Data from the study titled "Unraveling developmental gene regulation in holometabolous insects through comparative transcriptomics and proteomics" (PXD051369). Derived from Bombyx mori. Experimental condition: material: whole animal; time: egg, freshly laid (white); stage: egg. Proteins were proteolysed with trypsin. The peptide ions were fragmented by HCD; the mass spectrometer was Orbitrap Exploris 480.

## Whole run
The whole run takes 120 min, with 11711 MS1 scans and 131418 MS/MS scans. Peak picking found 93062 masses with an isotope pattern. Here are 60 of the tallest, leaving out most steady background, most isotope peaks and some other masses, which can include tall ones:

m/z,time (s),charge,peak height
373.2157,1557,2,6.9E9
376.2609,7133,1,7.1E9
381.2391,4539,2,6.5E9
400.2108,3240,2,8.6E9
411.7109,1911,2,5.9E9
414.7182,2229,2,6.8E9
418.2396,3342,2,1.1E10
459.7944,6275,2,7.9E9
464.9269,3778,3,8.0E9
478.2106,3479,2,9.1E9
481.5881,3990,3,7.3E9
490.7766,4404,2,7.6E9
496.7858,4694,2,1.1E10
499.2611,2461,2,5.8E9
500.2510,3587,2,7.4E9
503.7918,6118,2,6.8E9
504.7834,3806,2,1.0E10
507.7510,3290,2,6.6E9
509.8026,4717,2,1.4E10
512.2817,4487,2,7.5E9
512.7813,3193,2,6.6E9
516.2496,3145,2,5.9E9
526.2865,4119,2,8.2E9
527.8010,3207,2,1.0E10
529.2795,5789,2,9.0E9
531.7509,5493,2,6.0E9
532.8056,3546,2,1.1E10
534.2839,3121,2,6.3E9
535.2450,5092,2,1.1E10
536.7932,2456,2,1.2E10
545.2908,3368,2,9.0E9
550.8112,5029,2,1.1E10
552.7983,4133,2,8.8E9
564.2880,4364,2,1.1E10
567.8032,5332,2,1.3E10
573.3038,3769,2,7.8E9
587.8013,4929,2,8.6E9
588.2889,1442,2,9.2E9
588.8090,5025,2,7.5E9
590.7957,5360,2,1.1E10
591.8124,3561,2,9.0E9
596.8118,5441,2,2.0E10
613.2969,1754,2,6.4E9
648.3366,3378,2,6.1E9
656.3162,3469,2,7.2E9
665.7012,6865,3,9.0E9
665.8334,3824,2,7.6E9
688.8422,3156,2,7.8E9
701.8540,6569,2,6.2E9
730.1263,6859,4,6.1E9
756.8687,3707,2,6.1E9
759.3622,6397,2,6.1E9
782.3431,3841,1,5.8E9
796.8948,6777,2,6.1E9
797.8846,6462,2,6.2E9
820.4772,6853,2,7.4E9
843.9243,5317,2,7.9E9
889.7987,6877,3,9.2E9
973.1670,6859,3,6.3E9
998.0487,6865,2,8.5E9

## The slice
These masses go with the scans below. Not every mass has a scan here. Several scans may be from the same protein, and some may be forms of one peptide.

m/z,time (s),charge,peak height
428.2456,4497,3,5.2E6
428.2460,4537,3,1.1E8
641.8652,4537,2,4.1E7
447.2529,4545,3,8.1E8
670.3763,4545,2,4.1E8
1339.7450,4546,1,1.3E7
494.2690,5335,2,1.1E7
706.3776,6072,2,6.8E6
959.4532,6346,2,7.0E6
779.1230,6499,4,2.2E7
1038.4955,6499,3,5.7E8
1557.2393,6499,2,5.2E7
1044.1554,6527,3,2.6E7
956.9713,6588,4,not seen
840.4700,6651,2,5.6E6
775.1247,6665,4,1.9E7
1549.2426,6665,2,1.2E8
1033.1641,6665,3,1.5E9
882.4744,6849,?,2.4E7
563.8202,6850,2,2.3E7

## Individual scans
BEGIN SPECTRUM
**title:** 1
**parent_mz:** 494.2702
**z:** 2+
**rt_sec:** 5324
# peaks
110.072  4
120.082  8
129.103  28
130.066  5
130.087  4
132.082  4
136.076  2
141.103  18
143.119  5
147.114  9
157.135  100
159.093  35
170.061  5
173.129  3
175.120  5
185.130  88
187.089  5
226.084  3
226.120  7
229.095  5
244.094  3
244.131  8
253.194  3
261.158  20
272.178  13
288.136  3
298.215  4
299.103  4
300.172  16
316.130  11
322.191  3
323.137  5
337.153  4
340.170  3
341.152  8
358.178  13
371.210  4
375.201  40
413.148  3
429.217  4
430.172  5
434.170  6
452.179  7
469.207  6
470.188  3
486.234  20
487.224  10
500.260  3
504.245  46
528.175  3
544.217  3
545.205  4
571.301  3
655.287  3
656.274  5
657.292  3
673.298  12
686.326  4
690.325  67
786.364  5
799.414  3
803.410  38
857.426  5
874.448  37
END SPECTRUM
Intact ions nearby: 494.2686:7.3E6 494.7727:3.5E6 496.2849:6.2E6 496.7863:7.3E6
Fragment annotation:
147.114,y(1) +K
261.158,y(2) +N
375.201,y(3) +N
504.245,y(4) +E
690.325,y(5) +W
803.410,y(6) +L
874.448,y(7) +A
185.130,b(2) +IA
298.215,b(3) +L
129.103,y(1)-H2O
130.087,y(1)-NH3
244.131,y(2)-NH3
358.178,y(3)-NH3
486.234,y(4)-H2O
673.298,y(5)-NH3
337.153,y(5)-NH3²⁺
857.426,y(7)-NH3
429.217,y(7)-NH3²⁺
157.135,a(2)
226.084,int(EN-H2O)
229.095,int(NN)
244.094,int(EN)
272.178,int(LW-CO)
288.136,int(WE-CO)
300.172,int(LW)
316.130,int(WE)
371.210,int(ALW)
430.172,int(WEN)
544.217,int(WENN)
159.093,immonium W
Leading candidate: IALWENNK [99%]
Protein: Low molecular mass lipoprotein 3 (LP3, Q00802) (or a close relative)

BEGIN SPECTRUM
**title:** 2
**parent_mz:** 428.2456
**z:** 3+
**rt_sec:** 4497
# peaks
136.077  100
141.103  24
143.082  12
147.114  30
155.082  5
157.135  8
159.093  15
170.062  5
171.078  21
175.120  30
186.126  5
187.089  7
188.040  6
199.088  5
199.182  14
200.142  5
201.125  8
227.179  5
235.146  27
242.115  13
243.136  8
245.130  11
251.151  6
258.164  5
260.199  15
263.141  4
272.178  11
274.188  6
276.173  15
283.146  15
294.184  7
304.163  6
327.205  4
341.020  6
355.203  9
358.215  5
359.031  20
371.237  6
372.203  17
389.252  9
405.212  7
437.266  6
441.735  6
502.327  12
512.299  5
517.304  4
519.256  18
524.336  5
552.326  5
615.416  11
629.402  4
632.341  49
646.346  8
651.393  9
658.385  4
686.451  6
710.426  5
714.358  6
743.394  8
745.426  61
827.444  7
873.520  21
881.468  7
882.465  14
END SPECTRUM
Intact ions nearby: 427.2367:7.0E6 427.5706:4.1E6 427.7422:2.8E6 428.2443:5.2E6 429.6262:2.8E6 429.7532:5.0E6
Fragment annotation:
175.120,y(1) +R
304.163,y(2) +E
405.212,y(3) +T
519.256,y(4) +N
632.341,y(5) +L
745.426,y(6) +I
873.520,y(7) +K
437.266,y(7)²⁺
263.141,b(2) +VY
651.393,b(5) +FKI
245.130,b(2)-H2O
235.146,a(2)
199.182,int(IL-CO)
227.179,int(IL)
276.173,int(FK)
552.326,int(YFKI)
136.077,immonium Y
Leading candidate: VYFKILNTER [99%]
Protein: Low molecular mass lipoprotein 3 (LP3, Q00802) (or a close relative)

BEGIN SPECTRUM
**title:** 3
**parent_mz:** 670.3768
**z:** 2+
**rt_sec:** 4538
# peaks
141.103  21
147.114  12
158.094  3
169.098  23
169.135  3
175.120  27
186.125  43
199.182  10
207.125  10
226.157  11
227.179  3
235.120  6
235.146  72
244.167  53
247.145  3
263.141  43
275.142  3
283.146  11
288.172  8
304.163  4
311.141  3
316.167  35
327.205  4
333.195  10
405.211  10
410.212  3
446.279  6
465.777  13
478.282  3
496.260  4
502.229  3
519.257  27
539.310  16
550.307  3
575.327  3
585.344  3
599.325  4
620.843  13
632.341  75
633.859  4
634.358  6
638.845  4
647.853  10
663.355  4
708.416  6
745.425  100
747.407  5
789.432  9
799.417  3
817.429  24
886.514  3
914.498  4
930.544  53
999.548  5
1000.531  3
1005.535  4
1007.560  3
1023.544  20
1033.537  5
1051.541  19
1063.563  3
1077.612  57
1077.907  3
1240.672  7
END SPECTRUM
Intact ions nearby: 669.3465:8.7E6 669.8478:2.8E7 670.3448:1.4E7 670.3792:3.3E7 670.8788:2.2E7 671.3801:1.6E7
Compared with scan 2, the neutral mass is about 57.02 Da heavier. Recurring here: scan 2's b(2), y(1), y(2), y(3), y(4), y(5) and y(6). Shifted by that mass, divided by the ion's charge: scan 2's b(5) to 708.416, y(7) to 930.544, y(7)²⁺ to 465.777.
Fragment annotation:
175.120,y(1) +R
304.163,y(2) +E
405.211,y(3) +T
519.257,y(4) +N
632.341,y(5) +L
745.425,y(6) +I
930.544,y(7) +K(cam)
465.777,y(7)²⁺
1077.612,y(8) +F
539.310,y(8)²⁺
1240.672,y(9) +Y
620.843,y(9)²⁺
263.141,b(2) +VY
410.212,b(3) +F
708.416,b(5) +K(cam)I
158.094,y(1)-NH3
502.229,y(4)-NH3
235.146,a(2)
283.146,int(YF-CO)
311.141,int(YF)
333.195,int(FK(cam))
446.279,int(FK(cam)I)
496.260,int(YFK(cam))
Leading candidate: VYFK(cam)ILNTER [90%]
Protein: Low molecular mass lipoprotein 3 (LP3, Q00802) (or a close relative)

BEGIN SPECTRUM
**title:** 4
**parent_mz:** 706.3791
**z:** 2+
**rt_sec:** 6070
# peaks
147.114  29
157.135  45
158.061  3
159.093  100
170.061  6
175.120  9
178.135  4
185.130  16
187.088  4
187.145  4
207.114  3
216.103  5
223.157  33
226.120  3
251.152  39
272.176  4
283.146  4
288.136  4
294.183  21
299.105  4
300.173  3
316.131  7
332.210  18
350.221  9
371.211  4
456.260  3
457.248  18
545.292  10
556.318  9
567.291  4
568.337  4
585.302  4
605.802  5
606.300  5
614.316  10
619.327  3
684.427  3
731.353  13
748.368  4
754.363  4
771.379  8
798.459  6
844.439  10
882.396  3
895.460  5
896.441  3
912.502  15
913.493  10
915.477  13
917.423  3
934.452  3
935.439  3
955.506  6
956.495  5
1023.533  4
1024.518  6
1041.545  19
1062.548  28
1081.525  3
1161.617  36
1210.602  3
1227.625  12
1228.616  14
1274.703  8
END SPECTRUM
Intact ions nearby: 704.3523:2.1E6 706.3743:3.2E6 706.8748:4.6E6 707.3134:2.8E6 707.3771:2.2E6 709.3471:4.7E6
Fragment annotation:
147.114,y(1) +K
294.183,y(2) +F
457.248,y(3) +Y
556.318,y(4) +V
798.459,y(6) +NK
912.502,y(7) +N
1041.545,y(8) +E
1227.625,y(9) +W
614.316,y(9)²⁺
185.130,b(2) +AL
371.211,b(3) +W
955.506,b(8)
1023.533,y(8)-H2O
1024.518,y(8)-NH3
1210.602,y(9)-NH3
605.802,y(9)-NH3²⁺
157.135,a(2)
272.176,int(LW-CO)
288.136,int(WE-CO)
300.173,int(LW)
316.131,int(WE)
456.260,int(NNKV)
159.093,immonium W
606.300,y(9)-NH3²⁺ iso1
Leading candidate: ALWENNKVYFK [99%]
Protein: Low molecular mass lipoprotein 3 (LP3, Q00802) (or a close relative)

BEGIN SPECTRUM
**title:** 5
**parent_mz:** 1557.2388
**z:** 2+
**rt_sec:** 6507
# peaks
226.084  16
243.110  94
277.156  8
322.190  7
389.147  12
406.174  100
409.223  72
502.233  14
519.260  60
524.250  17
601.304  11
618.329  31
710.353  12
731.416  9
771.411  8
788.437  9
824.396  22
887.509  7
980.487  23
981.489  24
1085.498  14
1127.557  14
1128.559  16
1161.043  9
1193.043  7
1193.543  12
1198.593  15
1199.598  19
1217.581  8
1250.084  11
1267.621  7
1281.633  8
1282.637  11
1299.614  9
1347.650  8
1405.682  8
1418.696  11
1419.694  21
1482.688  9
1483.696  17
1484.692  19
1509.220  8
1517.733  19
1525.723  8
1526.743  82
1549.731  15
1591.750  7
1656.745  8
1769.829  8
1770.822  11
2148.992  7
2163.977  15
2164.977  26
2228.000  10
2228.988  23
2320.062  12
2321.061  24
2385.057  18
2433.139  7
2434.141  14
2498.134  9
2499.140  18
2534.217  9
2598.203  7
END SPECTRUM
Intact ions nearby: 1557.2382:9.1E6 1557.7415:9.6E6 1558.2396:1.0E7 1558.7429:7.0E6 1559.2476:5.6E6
Fragment annotation:
322.190,y(2) +FR
409.223,y(3) +S
524.250,y(4) +D
710.353,y(6) +SV
824.396,y(7) +N
980.487,y(9) +GV
1127.557,y(10) +F
1198.593,y(11) +A
1482.688,y(13) +HM(ox)
243.110,b(2) +NQ
406.174,b(3) +Y
519.260,b(4) +L
618.329,b(5) +V
731.416,b(6) +L
788.437,b(7) +G
887.509,b(8) +V
1281.633,y(12)-CH4SO
1418.696,y(13)-CH4SO
226.084,b(2)-NH3
389.147,b(3)-NH3
502.233,b(4)-NH3
601.304,b(5)-NH3
771.411,b(7)-NH3
277.156,int(YL)
981.489,y(9) iso1
1128.559,y(10) iso1
1199.598,y(11) iso1
1282.637,y(12)-CH4SO iso1
Leading candidate: NQYLVLGVGTNWNGDHM(ox)AFGVNSVDSFR [99%]
Protein: Low molecular mass lipoprotein 3 (LP3, Q00802) (or a close relative)

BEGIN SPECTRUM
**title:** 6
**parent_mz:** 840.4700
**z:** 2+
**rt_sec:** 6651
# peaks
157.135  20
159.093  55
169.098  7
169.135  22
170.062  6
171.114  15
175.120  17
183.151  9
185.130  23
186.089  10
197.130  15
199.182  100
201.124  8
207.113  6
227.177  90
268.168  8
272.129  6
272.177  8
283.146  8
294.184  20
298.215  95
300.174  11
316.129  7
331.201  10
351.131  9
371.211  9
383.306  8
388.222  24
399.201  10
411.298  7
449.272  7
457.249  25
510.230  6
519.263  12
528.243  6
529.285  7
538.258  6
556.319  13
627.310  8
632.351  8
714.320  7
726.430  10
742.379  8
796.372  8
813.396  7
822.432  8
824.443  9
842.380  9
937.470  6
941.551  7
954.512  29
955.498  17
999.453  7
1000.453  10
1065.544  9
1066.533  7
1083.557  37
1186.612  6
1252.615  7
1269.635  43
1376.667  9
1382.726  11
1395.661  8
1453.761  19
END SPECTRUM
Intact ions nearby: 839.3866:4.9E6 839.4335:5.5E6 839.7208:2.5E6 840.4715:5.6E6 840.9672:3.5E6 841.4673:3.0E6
Relative to scan 4, the neutral mass is about 268.18 Da heavier. Recurring here: that scan's y(2), y(3) and y(4).
Fragment annotation:
294.184,y(2) +FK
457.249,y(3) +Y
556.319,y(4) +V
1083.557,y(8)
1269.635,y(9) +W
1382.726,y(10) +L
1453.761,y(11) +A
227.177,b(2) +LI
298.215,b(3) +A
411.298,b(4) +L
726.430,b(6) +WE
954.512,b(8) +NN
1065.544,y(8)-H2O
1066.533,y(8)-NH3
1252.615,y(9)-NH3
199.182,a(2)
383.306,a(4)
157.135,int(IA-CO)
185.130,int(IA)
272.177,int(LW-CO)
300.174,int(LW)
371.211,int(ALW)
399.201,int(NNK(ac))
528.243,int(ENNK(ac))
159.093,immonium W
Leading candidate: LIALWENNK(ac)VYFK [90%]
Protein: Low molecular mass lipoprotein 3 (LP3, Q00802) (or a close relative)

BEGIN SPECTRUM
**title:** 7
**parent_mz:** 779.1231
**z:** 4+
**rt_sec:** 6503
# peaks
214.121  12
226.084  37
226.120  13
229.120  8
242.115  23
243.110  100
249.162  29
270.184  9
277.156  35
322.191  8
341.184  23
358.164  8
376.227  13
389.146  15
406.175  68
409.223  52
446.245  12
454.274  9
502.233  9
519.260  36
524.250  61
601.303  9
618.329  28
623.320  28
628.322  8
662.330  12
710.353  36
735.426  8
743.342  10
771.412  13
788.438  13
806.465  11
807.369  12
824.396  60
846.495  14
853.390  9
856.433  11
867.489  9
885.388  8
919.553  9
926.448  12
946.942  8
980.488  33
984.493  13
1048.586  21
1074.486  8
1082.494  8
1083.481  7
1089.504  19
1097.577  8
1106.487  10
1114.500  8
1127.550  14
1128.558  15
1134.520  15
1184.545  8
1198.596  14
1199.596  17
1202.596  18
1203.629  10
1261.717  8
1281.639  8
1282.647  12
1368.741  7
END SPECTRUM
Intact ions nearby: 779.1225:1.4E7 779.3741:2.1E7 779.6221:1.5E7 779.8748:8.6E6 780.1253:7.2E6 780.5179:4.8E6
Same neutral mass as scan 5, in a different charge state and at about the same time. Recurring here: scan 5's y(2), y(3), y(4), y(6), y(7), y(9), y(10) and y(11).
Fragment annotation:
322.191,y(2) +FR
409.223,y(3) +S
524.250,y(4) +D
623.320,y(5) +V
710.353,y(6) +S
824.396,y(7) +N
980.488,y(9) +GV
1127.550,y(10) +F
1198.596,y(11) +A
243.110,b(2) +NQ
406.175,b(3) +Y
519.260,b(4) +L
618.329,b(5) +V
788.438,b(7) +LG
807.369,y(7)-NH3
1281.639,y(12)-CH4SO
226.084,b(2)-NH3
389.146,b(3)-NH3
502.233,b(4)-NH3
601.303,b(5)-NH3
771.412,b(7)-NH3
214.121,int(VN)
249.162,int(YL-CO)
270.184,int(VLG)
277.156,int(YL)
376.227,int(YLV)
1128.558,y(10) iso1
1199.596,y(11) iso1
1282.647,y(12)-CH4SO iso1
Leading candidate: NQYLVLGVGTNWNGDHM(ox)AFGVNSVDSFR [99%]
Protein: Low molecular mass lipoprotein 3 (LP3, Q00802) (or a close relative)

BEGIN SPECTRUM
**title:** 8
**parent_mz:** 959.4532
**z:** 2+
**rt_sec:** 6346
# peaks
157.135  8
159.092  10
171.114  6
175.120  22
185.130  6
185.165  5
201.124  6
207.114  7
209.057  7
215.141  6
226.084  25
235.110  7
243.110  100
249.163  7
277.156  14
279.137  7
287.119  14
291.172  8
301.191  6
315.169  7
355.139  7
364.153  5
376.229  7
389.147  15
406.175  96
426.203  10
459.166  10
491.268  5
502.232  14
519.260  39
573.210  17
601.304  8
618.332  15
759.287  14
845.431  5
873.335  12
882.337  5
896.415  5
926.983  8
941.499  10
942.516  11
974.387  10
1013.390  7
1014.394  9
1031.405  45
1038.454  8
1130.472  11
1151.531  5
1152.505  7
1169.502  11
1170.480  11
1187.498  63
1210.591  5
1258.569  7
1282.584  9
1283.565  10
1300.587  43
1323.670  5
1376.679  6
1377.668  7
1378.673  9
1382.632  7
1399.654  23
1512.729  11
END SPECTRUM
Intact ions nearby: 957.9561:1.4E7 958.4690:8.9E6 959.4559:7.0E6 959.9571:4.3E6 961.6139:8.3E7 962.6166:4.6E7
Compared with scan 5, this peptide measures about 1195.57 Da lighter. Recurring here: scan 5's b(2), b(3), b(4) and b(5). Shifted by that mass: that scan's y(13) to 287.119 (y(2) here).
Fragment annotation:
287.119,y(2) +HM
459.166,y(4) +GD
573.210,y(5) +N
759.287,y(6) +W
873.335,y(7) +N
974.387,y(8) +T
1031.405,y(9) +G
1130.472,y(10) +V
1187.498,y(11) +G
1300.587,y(12) +L
1399.654,y(13) +V
1512.729,y(14) +L
243.110,b(2) +NQ
406.175,b(3) +Y
519.260,b(4) +L
618.332,b(5) +V
1013.390,y(9)-H2O
1014.394,y(9)-NH3
1169.502,y(11)-H2O
1170.480,y(11)-NH3
1282.584,y(12)-H2O
1283.565,y(12)-NH3
1382.632,y(13)-NH3
226.084,b(2)-NH3
389.147,b(3)-NH3
502.232,b(4)-NH3
601.304,b(5)-NH3
491.268,a(4)
171.114,int(LG)
249.163,int(YL-CO)
277.156,int(YL)
315.169,int(GVGT)
159.092,immonium W
Leading candidate: NQYLVLGVGTNWNGDHM [99%]
Protein: Low molecular mass lipoprotein 3 (LP3, Q00802) (or a close relative)

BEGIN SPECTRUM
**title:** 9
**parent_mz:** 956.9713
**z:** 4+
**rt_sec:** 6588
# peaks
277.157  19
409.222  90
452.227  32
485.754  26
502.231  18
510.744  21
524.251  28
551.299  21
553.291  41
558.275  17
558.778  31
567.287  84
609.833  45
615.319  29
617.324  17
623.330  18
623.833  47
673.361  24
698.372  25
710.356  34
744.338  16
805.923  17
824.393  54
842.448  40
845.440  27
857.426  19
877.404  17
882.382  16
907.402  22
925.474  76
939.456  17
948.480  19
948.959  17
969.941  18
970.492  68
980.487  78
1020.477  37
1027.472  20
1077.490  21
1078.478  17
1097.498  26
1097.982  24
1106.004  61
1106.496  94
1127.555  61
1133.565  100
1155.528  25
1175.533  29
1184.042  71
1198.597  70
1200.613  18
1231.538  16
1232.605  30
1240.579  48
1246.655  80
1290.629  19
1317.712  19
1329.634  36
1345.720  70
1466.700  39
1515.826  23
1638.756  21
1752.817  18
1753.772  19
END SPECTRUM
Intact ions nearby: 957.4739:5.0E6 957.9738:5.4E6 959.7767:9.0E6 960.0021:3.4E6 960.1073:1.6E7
Against scan 7, this peptide measures about 711.39 Da heavier. Recurring here: scan 7's y(3), y(4), y(6), y(7), y(9), y(10) and y(11).
Fragment annotation:
409.222,y(3) +SFR
524.251,y(4) +D
710.356,y(6) +SV
824.393,y(7) +N
980.487,y(9) +GV
1127.555,y(10) +F
1198.597,y(11) +A
1329.634,y(12) +M
1466.700,y(13) +H
1638.756,y(15) +GD
969.941,y(17)²⁺ +WN
1077.490,y(19)²⁺ +TN
1106.004,y(20)²⁺ +G
1155.528,y(21)²⁺ +V
1184.042,y(22)²⁺ +G
1240.579,y(23)²⁺ +L
842.448,b(7)
970.492,b(8) +Q
485.754,b(8)²⁺
1133.565,b(9) +Y
567.287,b(9)²⁺
1246.655,b(10) +L
623.833,b(10)²⁺
1345.720,b(11) +V
673.361,b(11)²⁺
1515.826,b(13) +LG
1097.498,y(20)-NH3²⁺
1175.533,y(22)-NH3²⁺
558.275,b(9)-H2O²⁺
558.778,b(9)-NH3²⁺
615.319,b(10)-NH3²⁺
277.157,int(YL)
502.231,int(TERN(deam))
1106.496,y(20)²⁺ iso1
Leading candidate: ILNTERN(deam)QYLVLGVGTNWNGDHMAFGVNSVDSFR [60%]; else ILN(deam)TERNQYLVLGVGTNWNGDHMAFGVNSVDSFR [30%]; else other [10%]
Protein: Low molecular mass lipoprotein 3 (LP3, Q00802) (or a close relative)

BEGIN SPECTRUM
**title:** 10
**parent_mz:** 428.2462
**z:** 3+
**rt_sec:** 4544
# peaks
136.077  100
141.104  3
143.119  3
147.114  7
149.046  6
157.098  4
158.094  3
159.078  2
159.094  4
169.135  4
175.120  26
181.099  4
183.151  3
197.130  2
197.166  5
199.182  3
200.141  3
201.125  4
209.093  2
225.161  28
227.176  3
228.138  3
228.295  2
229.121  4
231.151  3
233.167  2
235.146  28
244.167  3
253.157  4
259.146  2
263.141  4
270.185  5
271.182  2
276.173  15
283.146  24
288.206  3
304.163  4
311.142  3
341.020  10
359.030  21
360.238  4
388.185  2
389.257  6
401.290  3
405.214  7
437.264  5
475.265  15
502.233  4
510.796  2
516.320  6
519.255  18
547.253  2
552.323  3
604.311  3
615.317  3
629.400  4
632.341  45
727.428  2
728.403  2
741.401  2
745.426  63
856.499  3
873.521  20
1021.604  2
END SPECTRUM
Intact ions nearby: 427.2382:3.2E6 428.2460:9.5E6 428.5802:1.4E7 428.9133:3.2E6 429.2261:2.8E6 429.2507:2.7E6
Same precursor as scan 2. Recurring here: scan 2's y(1), y(2), y(3), y(4), y(5), y(6), y(7) and y(7)²⁺.
Fragment annotation:
175.120,y(1) +R
304.163,y(2) +E
405.214,y(3) +T
519.255,y(4) +N
632.341,y(5) +L
745.426,y(6) +I
873.521,y(7) +K
437.264,y(7)²⁺
510.796,y(8)²⁺ +F
263.141,b(2) +VY
158.094,y(1)-NH3
388.185,y(3)-NH3
502.233,y(4)-NH3
615.317,y(5)-NH3
728.403,y(6)-NH3
856.499,y(7)-NH3
235.146,a(2)
199.182,int(IL-CO)
200.141,int(LN-CO)
227.176,int(IL)
228.138,int(LN)
276.173,int(FK)
283.146,int(YF-CO)
311.142,int(YF)
389.257,int(FKI)
552.323,int(YFKI)
136.077,immonium Y
Leading candidate: VYFKILNTER [99%]
Protein: Low molecular mass lipoprotein 3 (LP3, Q00802) (or a close relative)

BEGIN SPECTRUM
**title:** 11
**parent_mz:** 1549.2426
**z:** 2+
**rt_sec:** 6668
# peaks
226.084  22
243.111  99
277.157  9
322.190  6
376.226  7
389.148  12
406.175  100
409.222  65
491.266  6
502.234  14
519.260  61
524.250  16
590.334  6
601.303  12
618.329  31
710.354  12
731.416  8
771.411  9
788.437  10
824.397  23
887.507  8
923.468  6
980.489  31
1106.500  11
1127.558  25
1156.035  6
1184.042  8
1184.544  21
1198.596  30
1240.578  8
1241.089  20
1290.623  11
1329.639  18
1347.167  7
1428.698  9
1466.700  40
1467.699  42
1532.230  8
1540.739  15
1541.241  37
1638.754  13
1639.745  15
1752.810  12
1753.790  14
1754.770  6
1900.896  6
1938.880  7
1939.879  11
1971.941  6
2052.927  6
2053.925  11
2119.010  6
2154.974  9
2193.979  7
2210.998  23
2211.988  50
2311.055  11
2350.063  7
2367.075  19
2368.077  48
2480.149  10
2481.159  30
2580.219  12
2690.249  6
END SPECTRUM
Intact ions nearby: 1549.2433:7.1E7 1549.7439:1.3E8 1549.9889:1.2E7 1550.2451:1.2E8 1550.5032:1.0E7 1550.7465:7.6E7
Relative to scan 5, this peptide measures about 15.99 Da lighter. Shared peaks include that scan's y(2), y(3), y(4), y(6), y(7), y(9), y(10) and y(11). Moved by the same mass: scan 5's y(13) to 1466.700.
Fragment annotation:
322.190,y(2) +FR
409.222,y(3) +S
524.250,y(4) +D
710.354,y(6) +SV
824.397,y(7) +N
923.468,y(8) +V
980.489,y(9) +G
1127.558,y(10) +F
1198.596,y(11) +A
1329.639,y(12) +M
1466.700,y(13) +H
1638.754,y(15) +GD
1752.810,y(16) +N
1938.880,y(17) +W
2052.927,y(18) +N
2210.998,y(20) +GT
2367.075,y(22) +GV
1184.042,y(22)²⁺
2480.149,y(23) +L
1240.578,y(23)²⁺
243.111,b(2) +NQ
406.175,b(3) +Y
519.260,b(4) +L
618.329,b(5) +V
731.416,b(6) +L
788.437,b(7) +G
887.507,b(8) +V
2193.979,y(20)-NH3
2350.063,y(22)-NH3
226.084,b(2)-NH3
389.148,b(3)-NH3
502.234,b(4)-NH3
601.303,b(5)-NH3
771.411,b(7)-NH3
491.266,a(4)
590.334,a(5)
1540.739,prec-NH3²⁺
277.157,int(YL)
376.226,int(YLV)
1184.544,y(22)²⁺ iso1
1241.089,y(23)²⁺ iso1
1467.699,y(13) iso1
1541.241,prec-NH3²⁺ iso1
1639.745,y(15) iso1
1939.879,y(17) iso1
2053.925,y(18) iso1
2211.988,y(20) iso1
2368.077,y(22) iso1
Leading candidate: NQYLVLGVGTNWNGDHMAFGVNSVDSFR [99%]
Protein: Low molecular mass lipoprotein 3 (LP3, Q00802) (or a close relative)

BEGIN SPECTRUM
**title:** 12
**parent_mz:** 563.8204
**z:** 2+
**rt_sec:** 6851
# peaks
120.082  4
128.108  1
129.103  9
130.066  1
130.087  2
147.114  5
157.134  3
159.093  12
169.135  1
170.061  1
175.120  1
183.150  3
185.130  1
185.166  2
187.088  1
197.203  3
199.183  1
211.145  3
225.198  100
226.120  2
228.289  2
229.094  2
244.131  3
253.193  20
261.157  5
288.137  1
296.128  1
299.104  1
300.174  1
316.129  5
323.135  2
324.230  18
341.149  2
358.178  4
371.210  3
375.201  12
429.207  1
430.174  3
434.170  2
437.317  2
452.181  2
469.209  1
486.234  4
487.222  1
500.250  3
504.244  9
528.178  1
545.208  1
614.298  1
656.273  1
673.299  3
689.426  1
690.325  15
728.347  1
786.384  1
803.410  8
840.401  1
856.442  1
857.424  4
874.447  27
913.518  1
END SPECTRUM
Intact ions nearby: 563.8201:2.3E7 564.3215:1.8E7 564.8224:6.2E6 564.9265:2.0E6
Relative to scan 1, the neutral mass is about 139.10 Da heavier. Recurring here: scan 1's y(1), y(2), y(3), y(4), y(5), y(6) and y(7). Moved by the same mass: that scan's b(2) to 324.230 (b(3) here), b(3) to 437.317 (b(4) here).
Fragment annotation:
147.114,y(1) +K
261.157,y(2) +N
375.201,y(3) +N
504.244,y(4) +E
690.325,y(5) +W
803.410,y(6) +L
874.447,y(7) +A
253.193,b(2) +(+26)-LI
324.230,b(3) +A
437.317,b(4) +L
129.103,y(1)-H2O
130.087,y(1)-NH3
244.131,y(2)-NH3
358.178,y(3)-NH3
486.234,y(4)-H2O
487.222,y(4)-NH3
673.299,y(5)-NH3
786.384,y(6)-NH3
856.442,y(7)-H2O
857.424,y(7)-NH3
225.198,a(2)
157.134,int(IA-CO)
185.130,int(IA)
229.094,int(NN)
288.137,int(WE-CO)
300.174,int(LW)
316.129,int(WE)
371.210,int(ALW)
430.174,int(WEN)
500.250,int(ALWE)
159.093,immonium W
Leading candidate: (+26)-LIALWENNK [85%]; else other [15%]
Protein: Low molecular mass lipoprotein 3 (LP3, Q00802) (or a close relative)

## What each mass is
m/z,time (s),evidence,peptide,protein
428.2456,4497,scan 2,VYFKILNTER,LP3 (or a close relative)
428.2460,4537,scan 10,VYFKILNTER,LP3 (or a close relative)
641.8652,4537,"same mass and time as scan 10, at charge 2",VYFKILNTER,LP3 (or a close relative)
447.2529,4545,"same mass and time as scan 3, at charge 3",VYFK(cam)ILNTER,LP3 (or a close relative)
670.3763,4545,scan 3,VYFK(cam)ILNTER,LP3 (or a close relative)
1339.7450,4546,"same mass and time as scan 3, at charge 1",VYFK(cam)ILNTER,LP3 (or a close relative)
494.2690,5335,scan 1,IALWENNK,LP3 (or a close relative)
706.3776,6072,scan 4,ALWENNKVYFK,LP3 (or a close relative)
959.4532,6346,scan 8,NQYLVLGVGTNWNGDHM,LP3 (or a close relative)
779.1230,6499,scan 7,NQYLVLGVGTNWNGDHM(ox)AFGVNSVDSFR,LP3 (or a close relative)
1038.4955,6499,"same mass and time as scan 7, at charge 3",NQYLVLGVGTNWNGDHM(ox)AFGVNSVDSFR,LP3 (or a close relative)
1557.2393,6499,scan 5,NQYLVLGVGTNWNGDHM(ox)AFGVNSVDSFR,LP3 (or a close relative)
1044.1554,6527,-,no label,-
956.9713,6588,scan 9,ILNTERN(deam)QYLVLGVGTNWNGDHMAFGVNSVDSFR (site uncertain),LP3 (or a close relative)
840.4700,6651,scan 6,LIALWENNK(ac)VYFK,LP3 (or a close relative)
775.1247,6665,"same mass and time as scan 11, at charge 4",NQYLVLGVGTNWNGDHMAFGVNSVDSFR,LP3 (or a close relative)
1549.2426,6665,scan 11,NQYLVLGVGTNWNGDHMAFGVNSVDSFR,LP3 (or a close relative)
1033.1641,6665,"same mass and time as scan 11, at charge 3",NQYLVLGVGTNWNGDHMAFGVNSVDSFR,LP3 (or a close relative)
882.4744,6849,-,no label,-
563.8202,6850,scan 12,(+26)-LIALWENNK,LP3 (or a close relative)

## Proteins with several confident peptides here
- Scans 1, 2, 3, 4, 5, 6, 7, 8, 9, 10, 11 and 12: 8 peptides of Low molecular mass lipoprotein 3 (LP3, Q00802). These scans cover residues 148-194 of its 256 residues. Each could also come from a close relative.